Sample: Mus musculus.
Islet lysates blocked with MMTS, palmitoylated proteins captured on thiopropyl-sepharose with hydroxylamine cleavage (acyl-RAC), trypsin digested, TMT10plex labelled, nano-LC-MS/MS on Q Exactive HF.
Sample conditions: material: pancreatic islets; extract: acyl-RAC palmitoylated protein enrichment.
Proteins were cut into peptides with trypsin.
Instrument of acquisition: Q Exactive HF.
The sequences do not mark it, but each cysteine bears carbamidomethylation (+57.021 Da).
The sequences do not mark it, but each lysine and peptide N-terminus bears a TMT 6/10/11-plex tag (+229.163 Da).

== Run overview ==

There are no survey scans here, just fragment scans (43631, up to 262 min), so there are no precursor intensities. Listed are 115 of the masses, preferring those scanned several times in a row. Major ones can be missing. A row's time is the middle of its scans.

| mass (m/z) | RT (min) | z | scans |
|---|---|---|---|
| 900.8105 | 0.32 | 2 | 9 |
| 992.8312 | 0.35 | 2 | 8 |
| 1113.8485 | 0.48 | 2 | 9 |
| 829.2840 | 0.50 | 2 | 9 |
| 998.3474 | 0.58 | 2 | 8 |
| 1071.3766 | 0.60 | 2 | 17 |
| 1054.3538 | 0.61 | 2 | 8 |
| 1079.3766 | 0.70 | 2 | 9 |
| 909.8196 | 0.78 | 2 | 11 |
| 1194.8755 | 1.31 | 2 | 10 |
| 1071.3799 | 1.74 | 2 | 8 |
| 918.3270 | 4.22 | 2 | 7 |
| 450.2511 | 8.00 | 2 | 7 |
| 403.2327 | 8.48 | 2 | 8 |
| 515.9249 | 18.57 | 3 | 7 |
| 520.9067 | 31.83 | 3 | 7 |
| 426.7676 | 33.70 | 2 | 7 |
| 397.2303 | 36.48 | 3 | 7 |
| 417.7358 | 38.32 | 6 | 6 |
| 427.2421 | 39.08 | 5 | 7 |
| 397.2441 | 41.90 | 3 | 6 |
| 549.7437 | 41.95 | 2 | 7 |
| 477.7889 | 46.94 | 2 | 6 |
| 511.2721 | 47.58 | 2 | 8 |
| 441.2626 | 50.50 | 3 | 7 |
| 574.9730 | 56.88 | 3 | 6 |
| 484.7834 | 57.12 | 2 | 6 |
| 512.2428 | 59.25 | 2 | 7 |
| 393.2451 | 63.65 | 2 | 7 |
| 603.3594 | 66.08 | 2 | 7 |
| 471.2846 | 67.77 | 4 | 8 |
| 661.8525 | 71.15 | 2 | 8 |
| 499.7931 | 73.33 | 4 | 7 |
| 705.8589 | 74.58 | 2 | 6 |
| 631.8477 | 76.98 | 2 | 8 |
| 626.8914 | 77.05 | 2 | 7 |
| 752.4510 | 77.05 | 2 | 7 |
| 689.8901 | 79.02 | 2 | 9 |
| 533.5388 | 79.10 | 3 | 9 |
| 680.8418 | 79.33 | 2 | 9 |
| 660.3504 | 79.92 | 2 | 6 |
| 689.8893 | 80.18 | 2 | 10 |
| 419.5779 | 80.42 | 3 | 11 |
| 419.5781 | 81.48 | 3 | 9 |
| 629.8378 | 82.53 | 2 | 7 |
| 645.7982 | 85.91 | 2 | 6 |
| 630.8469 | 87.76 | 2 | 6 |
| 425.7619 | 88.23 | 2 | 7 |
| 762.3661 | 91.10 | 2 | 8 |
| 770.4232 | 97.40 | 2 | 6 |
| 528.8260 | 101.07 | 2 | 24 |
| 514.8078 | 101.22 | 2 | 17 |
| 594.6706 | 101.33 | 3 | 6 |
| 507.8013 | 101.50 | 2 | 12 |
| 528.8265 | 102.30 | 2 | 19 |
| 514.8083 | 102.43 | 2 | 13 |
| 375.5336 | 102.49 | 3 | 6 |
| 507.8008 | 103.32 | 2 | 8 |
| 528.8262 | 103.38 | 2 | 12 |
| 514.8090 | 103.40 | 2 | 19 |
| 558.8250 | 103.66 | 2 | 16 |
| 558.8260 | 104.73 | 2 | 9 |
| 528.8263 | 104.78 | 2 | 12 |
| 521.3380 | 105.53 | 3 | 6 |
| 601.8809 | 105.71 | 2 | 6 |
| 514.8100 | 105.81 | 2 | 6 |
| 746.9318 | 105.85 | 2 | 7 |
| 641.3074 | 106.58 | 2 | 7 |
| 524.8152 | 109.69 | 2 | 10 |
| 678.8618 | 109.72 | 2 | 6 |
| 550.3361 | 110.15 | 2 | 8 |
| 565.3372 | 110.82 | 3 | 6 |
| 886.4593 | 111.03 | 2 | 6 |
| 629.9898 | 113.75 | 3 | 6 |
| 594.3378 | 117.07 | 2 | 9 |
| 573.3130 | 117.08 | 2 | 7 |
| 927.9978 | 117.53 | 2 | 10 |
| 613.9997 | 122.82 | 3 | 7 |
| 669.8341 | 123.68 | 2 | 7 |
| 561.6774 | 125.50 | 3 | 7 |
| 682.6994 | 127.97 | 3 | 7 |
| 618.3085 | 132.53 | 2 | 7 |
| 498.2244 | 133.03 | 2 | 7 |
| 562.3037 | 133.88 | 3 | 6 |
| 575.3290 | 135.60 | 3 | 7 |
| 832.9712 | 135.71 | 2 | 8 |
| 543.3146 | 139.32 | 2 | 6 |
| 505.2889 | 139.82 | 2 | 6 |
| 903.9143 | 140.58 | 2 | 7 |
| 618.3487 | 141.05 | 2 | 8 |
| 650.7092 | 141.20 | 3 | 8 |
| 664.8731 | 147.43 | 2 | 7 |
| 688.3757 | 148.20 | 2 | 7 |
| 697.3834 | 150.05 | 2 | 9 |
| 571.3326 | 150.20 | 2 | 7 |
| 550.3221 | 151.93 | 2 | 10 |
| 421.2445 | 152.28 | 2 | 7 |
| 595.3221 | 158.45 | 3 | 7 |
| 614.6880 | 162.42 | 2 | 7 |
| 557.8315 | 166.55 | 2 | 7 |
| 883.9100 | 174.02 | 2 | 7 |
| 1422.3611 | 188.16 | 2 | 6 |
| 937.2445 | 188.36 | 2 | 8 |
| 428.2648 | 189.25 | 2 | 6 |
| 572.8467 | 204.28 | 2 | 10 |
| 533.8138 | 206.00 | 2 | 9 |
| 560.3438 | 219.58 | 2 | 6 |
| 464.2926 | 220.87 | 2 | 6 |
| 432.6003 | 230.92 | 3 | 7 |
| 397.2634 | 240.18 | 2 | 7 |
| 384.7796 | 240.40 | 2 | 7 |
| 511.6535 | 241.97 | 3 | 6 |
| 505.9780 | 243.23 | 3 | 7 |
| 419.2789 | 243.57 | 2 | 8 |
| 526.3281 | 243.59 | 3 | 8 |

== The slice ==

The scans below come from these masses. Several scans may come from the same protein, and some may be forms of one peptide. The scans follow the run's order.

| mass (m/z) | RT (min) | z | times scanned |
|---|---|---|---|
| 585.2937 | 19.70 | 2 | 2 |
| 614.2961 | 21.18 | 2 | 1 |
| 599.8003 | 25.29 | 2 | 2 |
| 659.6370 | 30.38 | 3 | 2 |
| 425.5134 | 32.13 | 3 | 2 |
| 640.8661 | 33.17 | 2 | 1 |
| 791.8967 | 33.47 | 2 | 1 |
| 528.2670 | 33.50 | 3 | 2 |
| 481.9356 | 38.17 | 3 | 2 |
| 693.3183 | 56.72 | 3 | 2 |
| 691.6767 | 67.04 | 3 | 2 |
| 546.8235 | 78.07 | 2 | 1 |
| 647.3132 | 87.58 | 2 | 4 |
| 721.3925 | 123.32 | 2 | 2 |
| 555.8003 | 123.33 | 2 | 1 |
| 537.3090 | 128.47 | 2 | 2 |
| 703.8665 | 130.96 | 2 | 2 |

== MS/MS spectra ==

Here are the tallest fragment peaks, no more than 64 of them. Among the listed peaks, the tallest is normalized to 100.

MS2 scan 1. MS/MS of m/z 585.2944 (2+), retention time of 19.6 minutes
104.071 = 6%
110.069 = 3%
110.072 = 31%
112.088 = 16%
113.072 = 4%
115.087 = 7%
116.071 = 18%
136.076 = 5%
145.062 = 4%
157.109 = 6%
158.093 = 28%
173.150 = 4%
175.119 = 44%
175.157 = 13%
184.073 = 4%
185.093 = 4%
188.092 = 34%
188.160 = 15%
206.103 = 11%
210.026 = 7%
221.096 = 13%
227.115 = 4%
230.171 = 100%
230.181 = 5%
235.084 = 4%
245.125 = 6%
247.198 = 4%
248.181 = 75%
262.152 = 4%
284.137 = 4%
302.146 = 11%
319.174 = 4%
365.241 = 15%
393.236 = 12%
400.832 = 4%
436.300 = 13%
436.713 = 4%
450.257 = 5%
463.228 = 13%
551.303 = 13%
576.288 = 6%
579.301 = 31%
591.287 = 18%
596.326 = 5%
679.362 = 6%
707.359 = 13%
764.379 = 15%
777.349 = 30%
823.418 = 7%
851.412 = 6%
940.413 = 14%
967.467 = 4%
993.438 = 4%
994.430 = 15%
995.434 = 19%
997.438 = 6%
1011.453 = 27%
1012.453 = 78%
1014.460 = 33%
Peak annotations:
immonium R-NH3	112.088
immonium Y	136.076
y1-H2O	157.109
y1-NH3	158.093
y1	175.119
tag ion	230.171
y2-NH3	245.125
y2	262.152
y3-NH3	302.146
y3	319.174
a1	365.241
b1	393.236
b2	450.257
y5	463.228
a3	551.303
p-H2O++	576.288
b3	579.301
y6	591.287
a4	679.362
b4	707.359
b5	764.379
y8	777.349
a6	823.418
b6	851.412
Matches:
#1 YGEQGSGSR, 99%

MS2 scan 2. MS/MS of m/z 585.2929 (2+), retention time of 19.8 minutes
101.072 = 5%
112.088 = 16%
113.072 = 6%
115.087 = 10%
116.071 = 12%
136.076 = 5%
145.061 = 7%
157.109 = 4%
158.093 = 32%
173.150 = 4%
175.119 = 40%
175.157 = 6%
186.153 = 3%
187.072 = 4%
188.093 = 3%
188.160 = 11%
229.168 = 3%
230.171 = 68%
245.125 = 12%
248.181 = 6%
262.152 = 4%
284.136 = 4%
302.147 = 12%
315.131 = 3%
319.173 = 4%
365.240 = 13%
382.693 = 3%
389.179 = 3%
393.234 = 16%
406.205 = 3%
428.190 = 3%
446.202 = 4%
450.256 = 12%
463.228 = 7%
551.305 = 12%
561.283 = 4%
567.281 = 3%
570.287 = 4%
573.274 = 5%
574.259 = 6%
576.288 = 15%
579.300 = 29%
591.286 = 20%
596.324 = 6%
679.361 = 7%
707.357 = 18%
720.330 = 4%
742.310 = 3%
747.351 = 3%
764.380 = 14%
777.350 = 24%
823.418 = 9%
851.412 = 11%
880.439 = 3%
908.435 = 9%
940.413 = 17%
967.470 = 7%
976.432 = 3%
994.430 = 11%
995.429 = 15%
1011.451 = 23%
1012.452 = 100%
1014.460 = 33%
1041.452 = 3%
Same precursor as scan 1 and at about the same time. Shared peaks include that scan's b5, b6, y1, y2, y3, y5, y6 and y8.
Peak annotations:
immonium Q	101.072
immonium R-NH3	112.088
immonium Y	136.076
int GS	145.061
y1-H2O	157.109
y1-NH3	158.093
y1	175.119
int GE	187.072
tag ion	230.171
y2-NH3	245.125
y2	262.152
y3-NH3	302.147
int GEQ	315.131
y3	319.173
a1	365.240
y8++	389.179
b1	393.234
y4	406.205
y5-NH3	446.202
b2	450.256
y5	463.228
a3	551.305
b3-H2O	561.283
y6-H2O	573.274
y6-NH3	574.259
p-H2O++	576.288
b3	579.300
y6	591.286
a4	679.361
b4	707.357
y7	720.330
b5-NH3	747.351
b5	764.380
y8	777.350
a6	823.418
b6	851.412
a7	880.439
b7	908.435
Matches:
#1 YGEQGSGSR, 99%

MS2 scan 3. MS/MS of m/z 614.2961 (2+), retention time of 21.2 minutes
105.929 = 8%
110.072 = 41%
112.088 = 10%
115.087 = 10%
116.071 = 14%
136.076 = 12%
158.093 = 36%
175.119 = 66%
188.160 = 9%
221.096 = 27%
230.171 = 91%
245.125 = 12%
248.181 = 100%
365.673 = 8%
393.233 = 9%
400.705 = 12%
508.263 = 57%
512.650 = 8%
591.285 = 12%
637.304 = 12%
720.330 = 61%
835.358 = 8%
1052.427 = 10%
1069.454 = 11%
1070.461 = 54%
Peak annotations:
immonium R-NH3	112.088
immonium Y	136.076
y1-NH3	158.093
y1	175.119
tag ion	230.171
y2-NH3	245.125
b1	393.233
b2	508.263
y6	591.285
b3	637.304
y7	720.330
y8	835.358
Matches:
#1 YDEQGSGSR, 75%
#2 anything else, 25%

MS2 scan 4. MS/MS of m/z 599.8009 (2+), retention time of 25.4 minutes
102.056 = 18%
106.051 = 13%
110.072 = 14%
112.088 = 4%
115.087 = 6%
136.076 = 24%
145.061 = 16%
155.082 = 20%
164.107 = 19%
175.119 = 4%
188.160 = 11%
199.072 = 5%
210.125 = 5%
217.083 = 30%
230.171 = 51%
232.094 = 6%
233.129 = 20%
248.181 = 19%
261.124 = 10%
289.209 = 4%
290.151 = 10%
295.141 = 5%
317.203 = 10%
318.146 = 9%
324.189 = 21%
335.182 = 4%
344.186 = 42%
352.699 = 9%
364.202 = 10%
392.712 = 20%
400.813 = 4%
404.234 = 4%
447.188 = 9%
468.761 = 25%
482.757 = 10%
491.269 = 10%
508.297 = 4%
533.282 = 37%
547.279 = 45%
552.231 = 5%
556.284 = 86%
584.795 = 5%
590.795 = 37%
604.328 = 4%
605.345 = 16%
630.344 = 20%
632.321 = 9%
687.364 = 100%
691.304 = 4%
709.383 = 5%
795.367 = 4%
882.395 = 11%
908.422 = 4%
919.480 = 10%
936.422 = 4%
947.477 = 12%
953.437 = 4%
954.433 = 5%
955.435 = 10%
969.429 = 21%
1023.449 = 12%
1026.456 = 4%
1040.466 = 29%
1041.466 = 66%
Peak annotations:
immonium E	102.056
y1	106.051
immonium R-NH3	112.088
immonium Y	136.076
int GP	155.082
y2-H2O	217.083
tag ion	230.171
int PY-CO	233.129
int PY	261.124
a1	289.209
b1	317.203
int GPY	318.146
b4++	324.189
b5-NH3++	344.186
b5++	352.699
b6-NH3++	392.712
b2	404.234
int GPYE	447.188
b7++	482.757
b3	491.269
b8++	547.279
y5	552.231
p-H2O++	590.795
b4-NH3	630.344
b5-NH3	687.364
y6-NH3	691.304
y7	795.367
y8	882.395
b7-NH3	947.477
Matches:
#1 SSSRGPYES, 99%

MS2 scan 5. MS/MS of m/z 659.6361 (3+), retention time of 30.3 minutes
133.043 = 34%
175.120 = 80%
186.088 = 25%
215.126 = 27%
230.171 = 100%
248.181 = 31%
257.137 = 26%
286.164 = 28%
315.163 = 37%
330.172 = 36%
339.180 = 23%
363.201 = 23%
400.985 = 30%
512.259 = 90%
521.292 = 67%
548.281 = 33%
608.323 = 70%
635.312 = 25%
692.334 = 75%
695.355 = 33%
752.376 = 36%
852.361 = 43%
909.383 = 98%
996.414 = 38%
Peak annotations:
immonium C(cam)	133.043
y1	175.120
int GQ	186.088
tag ion	230.171
y3	363.201
b3	521.292
y5	548.281
b4	608.323
y6	635.312
y7	692.334
b5	695.355
b6	752.376
y8	852.361
y9	909.383
y10	996.414
Matches:
#1 YGASSGQTSGCGSGQSTR, 99%

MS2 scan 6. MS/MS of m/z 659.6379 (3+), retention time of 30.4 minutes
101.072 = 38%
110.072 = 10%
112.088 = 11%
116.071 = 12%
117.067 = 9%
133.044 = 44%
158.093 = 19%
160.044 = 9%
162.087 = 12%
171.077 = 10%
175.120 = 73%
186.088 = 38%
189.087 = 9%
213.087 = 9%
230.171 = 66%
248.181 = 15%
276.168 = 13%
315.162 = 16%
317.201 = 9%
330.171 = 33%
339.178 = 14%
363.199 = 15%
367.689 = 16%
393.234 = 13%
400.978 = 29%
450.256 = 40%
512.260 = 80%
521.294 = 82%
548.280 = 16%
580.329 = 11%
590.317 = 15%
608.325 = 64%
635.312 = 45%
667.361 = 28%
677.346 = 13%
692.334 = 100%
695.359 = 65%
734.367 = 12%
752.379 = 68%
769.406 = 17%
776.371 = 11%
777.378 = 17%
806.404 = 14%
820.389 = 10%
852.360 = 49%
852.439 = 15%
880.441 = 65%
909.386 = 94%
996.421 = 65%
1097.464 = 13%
The same precursor as scan 5 and at about the same time. The peaks in common include scan 5's y1, y3, y5, y6, y7, y8, y9 and y10.
Peak annotations:
immonium Q	101.072
immonium R-NH3	112.088
immonium C(cam)	133.044
y1-NH3	158.093
int TS-H2O	171.077
y1	175.120
int GQ	186.088
int TS	189.087
tag ion	230.171
y2	276.168
y3	363.199
b1	393.234
b2	450.256
b3	521.294
y5	548.280
a4	580.329
b4-H2O	590.317
b4	608.325
y6	635.312
a5	667.361
b5-H2O	677.346
y7	692.334
b5	695.359
b6-H2O	734.367
b6	752.379
y8	852.360
a7	852.439
b7	880.441
y9	909.386
y10	996.421
y11	1097.464
Matches:
#1 YGASSGQTSGCGSGQSTR, 99%

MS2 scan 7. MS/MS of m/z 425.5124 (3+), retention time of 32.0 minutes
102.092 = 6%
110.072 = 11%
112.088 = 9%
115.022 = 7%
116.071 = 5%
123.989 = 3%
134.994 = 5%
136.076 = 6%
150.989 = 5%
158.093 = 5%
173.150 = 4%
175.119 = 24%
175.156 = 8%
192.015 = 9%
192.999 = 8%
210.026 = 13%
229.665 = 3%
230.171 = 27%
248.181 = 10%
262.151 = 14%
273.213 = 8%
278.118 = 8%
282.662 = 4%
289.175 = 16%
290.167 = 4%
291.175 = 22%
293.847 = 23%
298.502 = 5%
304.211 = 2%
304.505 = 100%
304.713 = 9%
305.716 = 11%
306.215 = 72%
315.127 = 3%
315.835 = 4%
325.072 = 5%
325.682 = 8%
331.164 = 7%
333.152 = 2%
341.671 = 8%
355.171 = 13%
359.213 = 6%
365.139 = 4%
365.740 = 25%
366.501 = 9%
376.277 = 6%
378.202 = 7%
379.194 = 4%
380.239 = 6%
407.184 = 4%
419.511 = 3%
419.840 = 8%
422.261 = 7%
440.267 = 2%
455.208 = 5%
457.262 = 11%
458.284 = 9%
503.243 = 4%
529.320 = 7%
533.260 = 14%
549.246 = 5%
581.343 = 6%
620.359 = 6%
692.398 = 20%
Peak annotations: no assignments
Matches: unknown

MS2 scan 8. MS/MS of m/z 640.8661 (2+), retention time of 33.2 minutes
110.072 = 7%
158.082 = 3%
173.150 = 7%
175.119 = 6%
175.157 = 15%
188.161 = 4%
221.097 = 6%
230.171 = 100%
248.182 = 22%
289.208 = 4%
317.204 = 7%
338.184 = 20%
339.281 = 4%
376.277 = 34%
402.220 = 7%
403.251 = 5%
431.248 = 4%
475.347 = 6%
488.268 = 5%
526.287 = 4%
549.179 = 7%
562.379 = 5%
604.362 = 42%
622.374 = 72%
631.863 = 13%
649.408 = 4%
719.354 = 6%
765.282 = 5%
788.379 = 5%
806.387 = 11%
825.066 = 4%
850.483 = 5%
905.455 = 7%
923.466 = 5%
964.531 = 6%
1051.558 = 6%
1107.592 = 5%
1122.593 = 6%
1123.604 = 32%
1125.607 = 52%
Peak annotations:
tag ion	230.171
a1	289.208
b1	317.204
y1	376.277
a3	403.251
b3	431.248
y2	475.347
b4	488.268
y3	562.379
p-H2O++	631.863
y4	649.408
b7	719.354
b8-H2O	788.379
b8	806.387
y7	850.483
b9	905.455
y9	964.531
Matches:
#1 SGGGGSSSVK, 99%

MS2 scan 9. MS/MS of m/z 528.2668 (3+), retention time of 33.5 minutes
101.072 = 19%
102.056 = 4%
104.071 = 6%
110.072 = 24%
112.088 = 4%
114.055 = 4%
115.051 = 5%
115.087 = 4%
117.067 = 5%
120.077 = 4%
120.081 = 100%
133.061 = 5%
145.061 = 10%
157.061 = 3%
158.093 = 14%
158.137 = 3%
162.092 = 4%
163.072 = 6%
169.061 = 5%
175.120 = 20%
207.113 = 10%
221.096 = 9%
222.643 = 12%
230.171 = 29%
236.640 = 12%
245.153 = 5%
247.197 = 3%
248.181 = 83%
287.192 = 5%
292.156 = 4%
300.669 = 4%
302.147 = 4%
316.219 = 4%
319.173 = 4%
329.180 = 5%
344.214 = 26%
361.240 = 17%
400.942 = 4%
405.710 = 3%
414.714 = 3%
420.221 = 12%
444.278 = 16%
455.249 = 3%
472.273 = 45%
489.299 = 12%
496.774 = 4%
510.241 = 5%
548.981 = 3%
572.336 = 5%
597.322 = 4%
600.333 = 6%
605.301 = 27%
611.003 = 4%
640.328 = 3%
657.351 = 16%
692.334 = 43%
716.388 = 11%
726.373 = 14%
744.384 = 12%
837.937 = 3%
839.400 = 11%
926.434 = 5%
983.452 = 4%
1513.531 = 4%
Peak annotations:
immonium Q	101.072
immonium R-NH3	112.088
int GS-CO	117.067
immonium F	120.081
int GS	145.061
y1-NH3	158.093
y1	175.120
tag ion	230.171
b1	287.192
y3-NH3	302.147
a2	316.219
y3	319.173
b2	344.214
y4	420.221
a3	444.278
b3-NH3	455.249
b3	472.273
a4	572.336
b4	600.333
y6	605.301
b5-NH3	640.328
b5	657.351
y7	692.334
a6	716.388
b6-H2O	726.373
b6	744.384
y8	839.400
y9	926.434
y10	983.452
Matches:
#1 GGQQGSFSGQTSGR, 99%

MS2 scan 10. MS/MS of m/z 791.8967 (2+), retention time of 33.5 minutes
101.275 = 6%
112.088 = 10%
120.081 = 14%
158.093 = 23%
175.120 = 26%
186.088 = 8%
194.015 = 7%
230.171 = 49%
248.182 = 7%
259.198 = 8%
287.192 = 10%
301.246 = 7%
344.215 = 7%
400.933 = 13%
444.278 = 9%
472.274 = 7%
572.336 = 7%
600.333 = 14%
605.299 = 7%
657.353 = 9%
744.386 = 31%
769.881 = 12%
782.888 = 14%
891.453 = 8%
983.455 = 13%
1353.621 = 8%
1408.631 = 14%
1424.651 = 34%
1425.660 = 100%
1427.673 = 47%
Same neutral mass as scan 9, at another charge and at about the same time. The peaks in common include scan 9's b2, b3, b4, b5, b6, y1, y6 and y10.
Peak annotations:
immonium R-NH3	112.088
immonium F	120.081
y1-NH3	158.093
y1	175.120
tag ion	230.171
a1	259.198
b1	287.192
b2	344.215
a3	444.278
b3	472.274
a4	572.336
b4	600.333
y6	605.299
b5	657.353
b6	744.386
p-H2O++	782.888
b7	891.453
y10	983.455
Matches:
#1 GGQQGSFSGQTSGR, 99%

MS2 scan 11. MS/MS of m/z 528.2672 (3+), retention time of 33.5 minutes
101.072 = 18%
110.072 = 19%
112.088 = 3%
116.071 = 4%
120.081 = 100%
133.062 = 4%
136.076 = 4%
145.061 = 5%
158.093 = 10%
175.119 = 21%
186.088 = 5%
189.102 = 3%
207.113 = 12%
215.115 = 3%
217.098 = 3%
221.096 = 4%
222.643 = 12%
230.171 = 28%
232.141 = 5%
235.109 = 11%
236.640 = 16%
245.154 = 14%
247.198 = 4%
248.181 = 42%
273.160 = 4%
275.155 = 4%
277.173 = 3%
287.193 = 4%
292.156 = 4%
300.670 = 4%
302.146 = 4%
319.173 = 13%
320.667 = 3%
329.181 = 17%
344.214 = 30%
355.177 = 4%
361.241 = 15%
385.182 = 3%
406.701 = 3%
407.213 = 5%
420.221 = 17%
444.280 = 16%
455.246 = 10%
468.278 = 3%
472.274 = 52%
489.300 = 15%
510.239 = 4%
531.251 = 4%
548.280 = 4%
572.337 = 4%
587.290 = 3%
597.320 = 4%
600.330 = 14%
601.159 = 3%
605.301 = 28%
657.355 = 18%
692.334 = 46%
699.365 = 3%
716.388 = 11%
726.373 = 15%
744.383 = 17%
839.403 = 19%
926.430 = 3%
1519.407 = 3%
The same neutral mass as scan 10, in a different charge state and at about the same time. Shared peaks include that scan's b1, b2, b3, b4, b5, b6, y1 and y6.
Peak annotations:
immonium Q	101.072
immonium R-NH3	112.088
immonium F	120.081
int GS	145.061
y1-NH3	158.093
y1	175.119
int GQ	186.088
int SF-CO	207.113
y2-NH3	215.115
int SF-H2O	217.098
tag ion	230.171
y2	232.141
int SF	235.109
b1	287.193
y3-NH3	302.146
y3	319.173
b2	344.214
y4	420.221
a3	444.280
b3-NH3	455.246
b3	472.274
y5-NH3	531.251
y5	548.280
a4	572.337
y6-H2O	587.290
b4	600.330
y6	605.301
b5	657.355
y7	692.334
a6	716.388
b6-H2O	726.373
b6	744.383
y8	839.403
y9	926.430
Matches:
#1 GGQQGSFSGQTSGR, 99%

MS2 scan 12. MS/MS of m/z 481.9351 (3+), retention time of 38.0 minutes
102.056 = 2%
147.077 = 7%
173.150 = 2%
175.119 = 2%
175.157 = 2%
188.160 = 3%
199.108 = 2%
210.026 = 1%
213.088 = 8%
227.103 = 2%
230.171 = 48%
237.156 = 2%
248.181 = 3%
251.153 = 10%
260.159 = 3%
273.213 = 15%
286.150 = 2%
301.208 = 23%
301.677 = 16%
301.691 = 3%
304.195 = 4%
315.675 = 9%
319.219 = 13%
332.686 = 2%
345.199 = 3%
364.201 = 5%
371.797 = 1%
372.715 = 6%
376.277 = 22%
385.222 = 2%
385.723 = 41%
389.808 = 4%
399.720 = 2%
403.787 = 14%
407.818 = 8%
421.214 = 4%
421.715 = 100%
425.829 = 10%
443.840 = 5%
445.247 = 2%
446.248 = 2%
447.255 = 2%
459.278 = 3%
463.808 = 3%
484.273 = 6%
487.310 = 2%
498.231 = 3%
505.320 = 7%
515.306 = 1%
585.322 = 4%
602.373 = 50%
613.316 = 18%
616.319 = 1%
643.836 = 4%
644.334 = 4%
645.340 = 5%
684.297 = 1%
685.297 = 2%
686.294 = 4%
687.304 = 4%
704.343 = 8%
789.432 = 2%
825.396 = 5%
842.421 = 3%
Peak annotations:
immonium E	102.056
int EP-CO	199.108
int PD	213.088
int EP	227.103
tag ion	230.171
b2++	251.153
int RE	286.150
y3++	301.691
b3++	315.675
b1	345.199
b4++	364.201
y1	376.277
b5++	421.715
b2-NH3	484.273
y2-H2O	487.310
int REPD	498.231
y2	505.320
y3	602.373
b3-NH3	613.316
b5-NH3	825.396
b5	842.421
Matches:
#1 DREPDPEK, 99%

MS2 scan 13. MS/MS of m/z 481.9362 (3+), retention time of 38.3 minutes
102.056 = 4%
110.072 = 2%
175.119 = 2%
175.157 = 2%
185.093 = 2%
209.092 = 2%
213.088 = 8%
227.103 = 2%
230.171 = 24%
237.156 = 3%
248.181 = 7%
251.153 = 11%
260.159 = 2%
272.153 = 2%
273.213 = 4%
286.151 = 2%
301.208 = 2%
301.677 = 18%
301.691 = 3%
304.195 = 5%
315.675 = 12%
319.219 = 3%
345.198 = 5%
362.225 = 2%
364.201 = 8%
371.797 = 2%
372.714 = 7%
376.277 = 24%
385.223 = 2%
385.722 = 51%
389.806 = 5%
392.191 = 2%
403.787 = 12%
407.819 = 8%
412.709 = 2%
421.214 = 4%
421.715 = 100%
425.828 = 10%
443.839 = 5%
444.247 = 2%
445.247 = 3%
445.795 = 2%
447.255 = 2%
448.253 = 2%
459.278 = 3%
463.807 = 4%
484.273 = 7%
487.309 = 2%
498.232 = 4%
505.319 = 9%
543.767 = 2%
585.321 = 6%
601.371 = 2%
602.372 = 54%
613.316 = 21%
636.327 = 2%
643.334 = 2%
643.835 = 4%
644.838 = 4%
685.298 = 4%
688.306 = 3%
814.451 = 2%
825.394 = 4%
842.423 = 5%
The same precursor as scan 12 and at about the same time. The peaks in common include that scan's b3++, b4++, b5, b5++, y1, y2, y3 and y3++.
Peak annotations:
immonium E	102.056
int PD-CO	185.093
int EP-H2O	209.092
int PD	213.088
int EP	227.103
tag ion	230.171
b2++	251.153
int RE	286.151
y3++	301.691
b3++	315.675
b1	345.198
b4++	364.201
y1	376.277
b5-H2O++	412.709
b5++	421.715
b2-NH3	484.273
y2-H2O	487.309
int REPD	498.232
y2	505.319
y3	602.372
b3-NH3	613.316
y5	814.451
b5-NH3	825.394
b5	842.423
Matches:
#1 DREPDPEK, 99%

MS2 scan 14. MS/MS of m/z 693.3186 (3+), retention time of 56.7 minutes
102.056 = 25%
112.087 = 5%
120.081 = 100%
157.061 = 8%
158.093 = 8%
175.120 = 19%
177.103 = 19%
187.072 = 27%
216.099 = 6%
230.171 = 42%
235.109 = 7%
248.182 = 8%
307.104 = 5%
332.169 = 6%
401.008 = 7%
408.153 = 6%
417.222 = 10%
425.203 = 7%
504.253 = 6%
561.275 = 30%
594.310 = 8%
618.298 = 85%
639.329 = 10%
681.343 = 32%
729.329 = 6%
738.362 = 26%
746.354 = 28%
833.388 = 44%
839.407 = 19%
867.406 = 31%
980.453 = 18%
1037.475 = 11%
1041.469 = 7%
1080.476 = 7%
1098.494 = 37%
Peak annotations:
immonium E	102.056
immonium R-NH3	112.087
immonium F	120.081
y1-NH3	158.093
y1	175.120
int GE	187.072
int SQ	216.099
tag ion	230.171
int FS	235.109
y4	417.222
y5	504.253
y6	561.275
b4	594.310
y7	618.298
b5	681.343
y8-NH3	729.329
b6	738.362
y8	746.354
y9	833.388
a7	839.407
b7	867.406
y10	980.453
y11	1037.475
b9	1041.469
b10-H2O	1080.476
b10	1098.494
Matches:
#1 YGSGSGESSGFSQGGSGQGR, 99%

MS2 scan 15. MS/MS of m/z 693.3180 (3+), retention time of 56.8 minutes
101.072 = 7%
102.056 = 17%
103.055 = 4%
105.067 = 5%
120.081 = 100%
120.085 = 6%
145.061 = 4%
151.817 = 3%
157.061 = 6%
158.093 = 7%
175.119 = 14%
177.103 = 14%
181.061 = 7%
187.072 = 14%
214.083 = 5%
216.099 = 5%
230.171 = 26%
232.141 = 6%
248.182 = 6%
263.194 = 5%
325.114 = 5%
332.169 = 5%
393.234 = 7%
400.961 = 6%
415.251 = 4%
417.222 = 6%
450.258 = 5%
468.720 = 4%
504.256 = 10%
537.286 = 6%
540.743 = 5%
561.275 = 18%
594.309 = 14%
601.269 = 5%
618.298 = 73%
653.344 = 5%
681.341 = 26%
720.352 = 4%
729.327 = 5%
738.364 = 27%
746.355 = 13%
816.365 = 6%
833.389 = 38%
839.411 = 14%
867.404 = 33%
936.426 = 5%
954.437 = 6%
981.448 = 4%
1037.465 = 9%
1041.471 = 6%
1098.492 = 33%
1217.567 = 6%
Same precursor as scan 14 and at about the same time. Shared peaks include that scan's b10, y1, y4, y5, y6, y7, y8 and y9.
Peak annotations:
immonium Q	101.072
immonium E	102.056
immonium F	120.081
int GS	145.061
y1-NH3	158.093
y1	175.119
int GE	187.072
int SQ	216.099
tag ion	230.171
y2	232.141
b1	393.234
y4	417.222
b2	450.258
y5	504.256
b3	537.286
y6	561.275
b4	594.309
y7-NH3	601.269
y7	618.298
a5	653.344
b5	681.341
b6-H2O	720.352
y8-NH3	729.327
b6	738.364
y8	746.355
y9-NH3	816.365
y9	833.389
a7	839.411
b7	867.404
b8-H2O	936.426
b8	954.437
b9	1041.471
b10	1098.492
Matches:
#1 YGSGSGESSGFSQGGSGQGR, 99%

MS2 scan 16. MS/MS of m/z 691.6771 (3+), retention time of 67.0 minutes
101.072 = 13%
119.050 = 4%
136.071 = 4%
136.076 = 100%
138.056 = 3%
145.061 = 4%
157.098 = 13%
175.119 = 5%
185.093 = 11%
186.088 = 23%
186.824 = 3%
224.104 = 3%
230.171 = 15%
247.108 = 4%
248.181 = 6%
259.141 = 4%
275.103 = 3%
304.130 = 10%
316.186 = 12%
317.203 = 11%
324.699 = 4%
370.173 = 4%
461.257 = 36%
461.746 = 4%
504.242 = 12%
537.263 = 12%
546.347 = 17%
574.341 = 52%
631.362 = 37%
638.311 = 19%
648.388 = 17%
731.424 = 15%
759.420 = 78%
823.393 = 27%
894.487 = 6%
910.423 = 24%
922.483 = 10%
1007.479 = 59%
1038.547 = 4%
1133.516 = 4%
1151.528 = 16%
Peak annotations:
immonium Q	101.072
immonium Y	136.076
int SG	145.061
int SP-CO	157.098
y1	175.119
int SP	185.093
int GQ	186.088
tag ion	230.171
y2-NH3	259.141
b1	317.203
int PSGQ	370.173
b3	461.257
y10++	504.242
y5	537.263
a4	546.347
b4	574.341
b5	631.362
y6	638.311
a6	731.424
b6	759.420
y8	823.393
a7	894.487
y9	910.423
b7	922.483
y10	1007.479
y12-H2O	1133.516
y12	1151.528
Matches:
#1 SSGLGQYGSPSGQTSSSTR, 99%

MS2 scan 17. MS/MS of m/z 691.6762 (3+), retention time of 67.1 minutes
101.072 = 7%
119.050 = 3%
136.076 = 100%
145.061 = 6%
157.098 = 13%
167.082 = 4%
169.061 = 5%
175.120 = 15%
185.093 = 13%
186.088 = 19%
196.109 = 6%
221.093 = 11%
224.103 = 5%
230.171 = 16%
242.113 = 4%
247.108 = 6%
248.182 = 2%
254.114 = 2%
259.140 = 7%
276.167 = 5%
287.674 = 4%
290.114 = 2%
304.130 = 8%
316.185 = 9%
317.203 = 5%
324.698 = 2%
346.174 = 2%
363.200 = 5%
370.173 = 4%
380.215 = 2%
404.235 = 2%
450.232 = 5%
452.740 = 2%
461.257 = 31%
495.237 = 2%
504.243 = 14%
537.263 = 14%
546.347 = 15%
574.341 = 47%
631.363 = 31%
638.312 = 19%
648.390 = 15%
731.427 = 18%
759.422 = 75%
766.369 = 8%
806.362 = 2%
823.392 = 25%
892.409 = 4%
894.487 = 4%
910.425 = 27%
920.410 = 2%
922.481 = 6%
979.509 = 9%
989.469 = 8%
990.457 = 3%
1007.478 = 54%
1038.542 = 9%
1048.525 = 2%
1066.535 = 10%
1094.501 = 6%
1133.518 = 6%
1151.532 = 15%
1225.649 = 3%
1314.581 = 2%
The same precursor as scan 16 and at about the same time. Recurring here: scan 16's y1, y5, y6, y8, y9, y10, y10++ and y12.
Peak annotations:
immonium Q	101.072
immonium Y	136.076
int SG	145.061
int SP-CO	157.098
int SP-H2O	167.082
y1	175.120
int SP	185.093
int GQ	186.088
int YG	221.093
int GSP-H2O	224.103
tag ion	230.171
int GSP	242.113
y2-NH3	259.140
y2	276.167
b1	317.203
y3-NH3	346.174
y3	363.200
int PSGQ	370.173
b2	404.235
y4	450.232
b3	461.257
y10-H2O++	495.237
y10++	504.243
y5	537.263
a4	546.347
b4	574.341
b5	631.363
y6	638.312
a6	731.427
b6	759.422
y7	766.369
y8-NH3	806.362
y8	823.392
y9-H2O	892.409
a7	894.487
y9	910.425
b7	922.481
b8	979.509
y10-H2O	989.469
y10-NH3	990.457
y10	1007.478
a9	1038.542
b9-H2O	1048.525
b9	1066.535
y11	1094.501
y12-H2O	1133.518
y12	1151.532
Matches:
#1 SSGLGQYGSPSGQTSSSTR, 99%

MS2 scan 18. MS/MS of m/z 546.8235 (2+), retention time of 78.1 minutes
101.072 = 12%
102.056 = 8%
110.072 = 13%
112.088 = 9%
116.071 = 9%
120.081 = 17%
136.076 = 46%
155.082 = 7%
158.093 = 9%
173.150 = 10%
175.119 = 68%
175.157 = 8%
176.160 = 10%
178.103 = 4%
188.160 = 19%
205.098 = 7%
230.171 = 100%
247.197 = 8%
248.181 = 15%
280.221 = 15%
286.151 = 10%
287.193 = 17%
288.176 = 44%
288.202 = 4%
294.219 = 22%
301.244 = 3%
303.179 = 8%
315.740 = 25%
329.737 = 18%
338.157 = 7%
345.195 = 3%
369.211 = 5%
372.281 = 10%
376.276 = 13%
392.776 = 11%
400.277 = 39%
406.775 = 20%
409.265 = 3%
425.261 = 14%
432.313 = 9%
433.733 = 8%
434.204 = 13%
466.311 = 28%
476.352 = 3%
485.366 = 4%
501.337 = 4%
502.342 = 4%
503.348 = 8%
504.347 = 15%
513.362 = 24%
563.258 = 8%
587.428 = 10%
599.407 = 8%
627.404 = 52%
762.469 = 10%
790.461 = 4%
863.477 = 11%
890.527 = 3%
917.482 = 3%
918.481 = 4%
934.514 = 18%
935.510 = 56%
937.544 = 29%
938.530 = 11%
Peak annotations:
immonium Q	101.072
immonium R-NH3	112.088
immonium Y	136.076
y1-NH3	158.093
y1	175.119
tag ion	230.171
y2-NH3	286.151
b1	287.193
y2	303.179
a2	372.281
b2	400.277
a3	485.366
b3	513.362
y4-NH3	563.258
a4	599.407
b4	627.404
a5	762.469
b5	790.461
Matches:
#1 GIINYQR, 99%

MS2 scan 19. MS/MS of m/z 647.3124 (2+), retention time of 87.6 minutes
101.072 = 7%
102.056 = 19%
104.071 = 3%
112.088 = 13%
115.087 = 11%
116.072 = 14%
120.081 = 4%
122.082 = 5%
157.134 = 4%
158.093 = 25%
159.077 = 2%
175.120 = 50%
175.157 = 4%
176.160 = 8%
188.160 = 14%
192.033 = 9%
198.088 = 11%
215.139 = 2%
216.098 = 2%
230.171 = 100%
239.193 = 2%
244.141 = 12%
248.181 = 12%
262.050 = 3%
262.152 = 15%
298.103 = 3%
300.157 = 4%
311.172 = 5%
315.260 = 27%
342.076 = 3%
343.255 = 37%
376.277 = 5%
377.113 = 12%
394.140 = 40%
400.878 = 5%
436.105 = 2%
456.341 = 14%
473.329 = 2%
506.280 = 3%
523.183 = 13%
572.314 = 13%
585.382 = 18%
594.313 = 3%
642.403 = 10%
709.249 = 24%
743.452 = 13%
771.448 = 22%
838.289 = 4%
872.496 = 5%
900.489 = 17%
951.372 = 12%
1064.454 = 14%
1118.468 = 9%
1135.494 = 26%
Peak annotations:
immonium E	102.056
y2-CH4SO	216.098
tag ion	230.171
a1	315.260
b1	343.255
y3-NH3	377.113
y3	394.140
b2	456.341
b3	585.382
y6	709.249
y7	838.289
a6	872.496
b6	900.489
y8	951.372
Matches:
#1 LIEAEDNM[Oxidation]N, 90%

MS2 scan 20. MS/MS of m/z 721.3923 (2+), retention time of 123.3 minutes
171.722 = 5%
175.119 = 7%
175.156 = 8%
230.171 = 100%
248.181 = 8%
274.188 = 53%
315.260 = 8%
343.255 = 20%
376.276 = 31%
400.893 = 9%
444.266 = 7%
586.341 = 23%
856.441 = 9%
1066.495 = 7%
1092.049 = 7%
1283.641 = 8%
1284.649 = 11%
Peak annotations: no assignments
Matches: no reliable match

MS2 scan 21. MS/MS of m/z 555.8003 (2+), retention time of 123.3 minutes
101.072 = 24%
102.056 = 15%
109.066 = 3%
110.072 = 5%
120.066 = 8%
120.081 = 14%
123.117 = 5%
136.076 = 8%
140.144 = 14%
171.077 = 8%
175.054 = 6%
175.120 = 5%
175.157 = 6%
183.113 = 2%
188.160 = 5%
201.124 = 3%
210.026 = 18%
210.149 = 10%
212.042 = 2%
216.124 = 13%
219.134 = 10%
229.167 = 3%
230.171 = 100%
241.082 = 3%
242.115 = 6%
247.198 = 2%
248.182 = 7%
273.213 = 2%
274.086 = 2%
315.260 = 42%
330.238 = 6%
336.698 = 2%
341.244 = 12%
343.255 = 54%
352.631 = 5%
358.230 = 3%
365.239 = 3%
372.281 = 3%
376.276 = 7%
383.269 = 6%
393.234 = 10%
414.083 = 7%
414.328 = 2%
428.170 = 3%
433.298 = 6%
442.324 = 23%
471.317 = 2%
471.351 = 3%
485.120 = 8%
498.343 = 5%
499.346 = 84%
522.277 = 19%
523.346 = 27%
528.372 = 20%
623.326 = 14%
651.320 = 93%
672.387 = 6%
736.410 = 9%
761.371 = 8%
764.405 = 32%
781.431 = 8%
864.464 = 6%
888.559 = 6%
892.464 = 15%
Peak annotations:
immonium Q	101.072
y1-H2O	102.056
y1	120.066
immonium Y	136.076
y2-H2O	201.124
y2	219.134
tag ion	230.171
a1	365.239
b1	393.234
b2	522.277
a3	623.326
b3	651.320
a4	736.410
b4	764.405
a5	864.464
b5	892.464
Matches:
#1 YEELQVT, 98%

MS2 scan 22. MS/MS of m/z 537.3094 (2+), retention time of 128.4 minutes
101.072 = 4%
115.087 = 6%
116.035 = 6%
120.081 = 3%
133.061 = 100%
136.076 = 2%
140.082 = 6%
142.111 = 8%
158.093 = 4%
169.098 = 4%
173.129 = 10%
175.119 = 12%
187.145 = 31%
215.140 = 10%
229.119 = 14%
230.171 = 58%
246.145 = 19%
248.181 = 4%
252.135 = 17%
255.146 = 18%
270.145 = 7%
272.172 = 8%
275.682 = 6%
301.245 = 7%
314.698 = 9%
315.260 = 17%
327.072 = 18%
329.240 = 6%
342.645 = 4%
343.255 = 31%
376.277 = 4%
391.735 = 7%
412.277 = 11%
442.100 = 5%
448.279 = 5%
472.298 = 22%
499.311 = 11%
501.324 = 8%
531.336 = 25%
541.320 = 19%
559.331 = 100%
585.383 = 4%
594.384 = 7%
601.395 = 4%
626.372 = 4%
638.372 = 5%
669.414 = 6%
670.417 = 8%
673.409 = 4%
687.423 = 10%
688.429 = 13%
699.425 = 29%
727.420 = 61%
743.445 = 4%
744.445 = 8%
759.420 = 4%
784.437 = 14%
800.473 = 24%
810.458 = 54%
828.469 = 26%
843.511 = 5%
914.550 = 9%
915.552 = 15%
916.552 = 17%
Peak annotations: no assignments
Matches: unassigned

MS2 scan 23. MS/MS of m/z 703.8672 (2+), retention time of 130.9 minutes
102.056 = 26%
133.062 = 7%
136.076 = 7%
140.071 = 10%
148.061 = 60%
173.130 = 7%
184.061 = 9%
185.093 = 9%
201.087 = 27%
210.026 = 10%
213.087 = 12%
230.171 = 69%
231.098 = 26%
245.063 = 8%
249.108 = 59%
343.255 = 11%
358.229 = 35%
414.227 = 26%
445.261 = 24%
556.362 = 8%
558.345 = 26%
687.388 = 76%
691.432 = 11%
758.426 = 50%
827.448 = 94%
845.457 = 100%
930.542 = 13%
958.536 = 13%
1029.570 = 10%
Peak annotations:
immonium E	102.056
y1	148.061
int EA	201.087
tag ion	230.171
y2-H2O	231.098
y2	249.108
b1	358.229
b2	445.261
b3	558.345
b4	687.388
b5	758.426
b6-H2O	827.448
b6	845.457
a7	930.542
b7	958.536
b8	1029.570
Matches:
#1 QSLEASLAETE, 99%

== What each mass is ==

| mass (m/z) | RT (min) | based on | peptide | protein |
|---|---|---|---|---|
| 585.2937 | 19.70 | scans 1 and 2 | YGEQGSGSR | Hrnr, a contaminant |
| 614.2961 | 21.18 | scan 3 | YDEQGSGSR (uncertain) | a variant or close relative of Hrnr, a contaminant, if the peptide is right |
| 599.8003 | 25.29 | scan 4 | SSSRGPYES | - |
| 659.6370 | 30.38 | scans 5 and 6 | YGASSGQTSGCGSGQSTR | Hrnr, a contaminant |
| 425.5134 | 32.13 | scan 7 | unassigned | - |
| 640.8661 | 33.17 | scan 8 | SGGGGSSSVK | - |
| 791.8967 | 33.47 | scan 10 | GGQQGSFSGQTSGR | Hrnr, a contaminant |
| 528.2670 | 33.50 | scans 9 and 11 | GGQQGSFSGQTSGR | Hrnr, a contaminant |
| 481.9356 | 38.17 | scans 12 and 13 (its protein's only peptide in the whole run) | DREPDPEK | Syt13 (rests on one peptide) |
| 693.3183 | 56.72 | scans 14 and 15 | YGSGSGESSGFSQGGSGQGR | Hrnr, a contaminant |
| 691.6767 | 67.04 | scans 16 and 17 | SSGLGQYGSPSGQTSSSTR | Hrnr, a contaminant |
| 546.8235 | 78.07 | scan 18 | GIINYQR | - |
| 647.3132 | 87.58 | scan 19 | LIEAEDNM[Oxidation]N | Snrpd3 |
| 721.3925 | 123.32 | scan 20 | unassigned | - |
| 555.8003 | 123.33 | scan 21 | YEELQVT | - |
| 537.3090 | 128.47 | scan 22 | unassigned | - |
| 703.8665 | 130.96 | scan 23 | QSLEASLAETE | - |

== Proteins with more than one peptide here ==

- Scans 1, 2, 5, 6, 9, 10, 11, 14, 15, 16 and 17: 5 peptides of Hornerin (Hrnr, Q8VHD8), a common contaminant. These scans cover residues 418-426, 545-563, 577-594, 624-643 and 647-660 of its 2496 residues. Scan 3 may belong here too.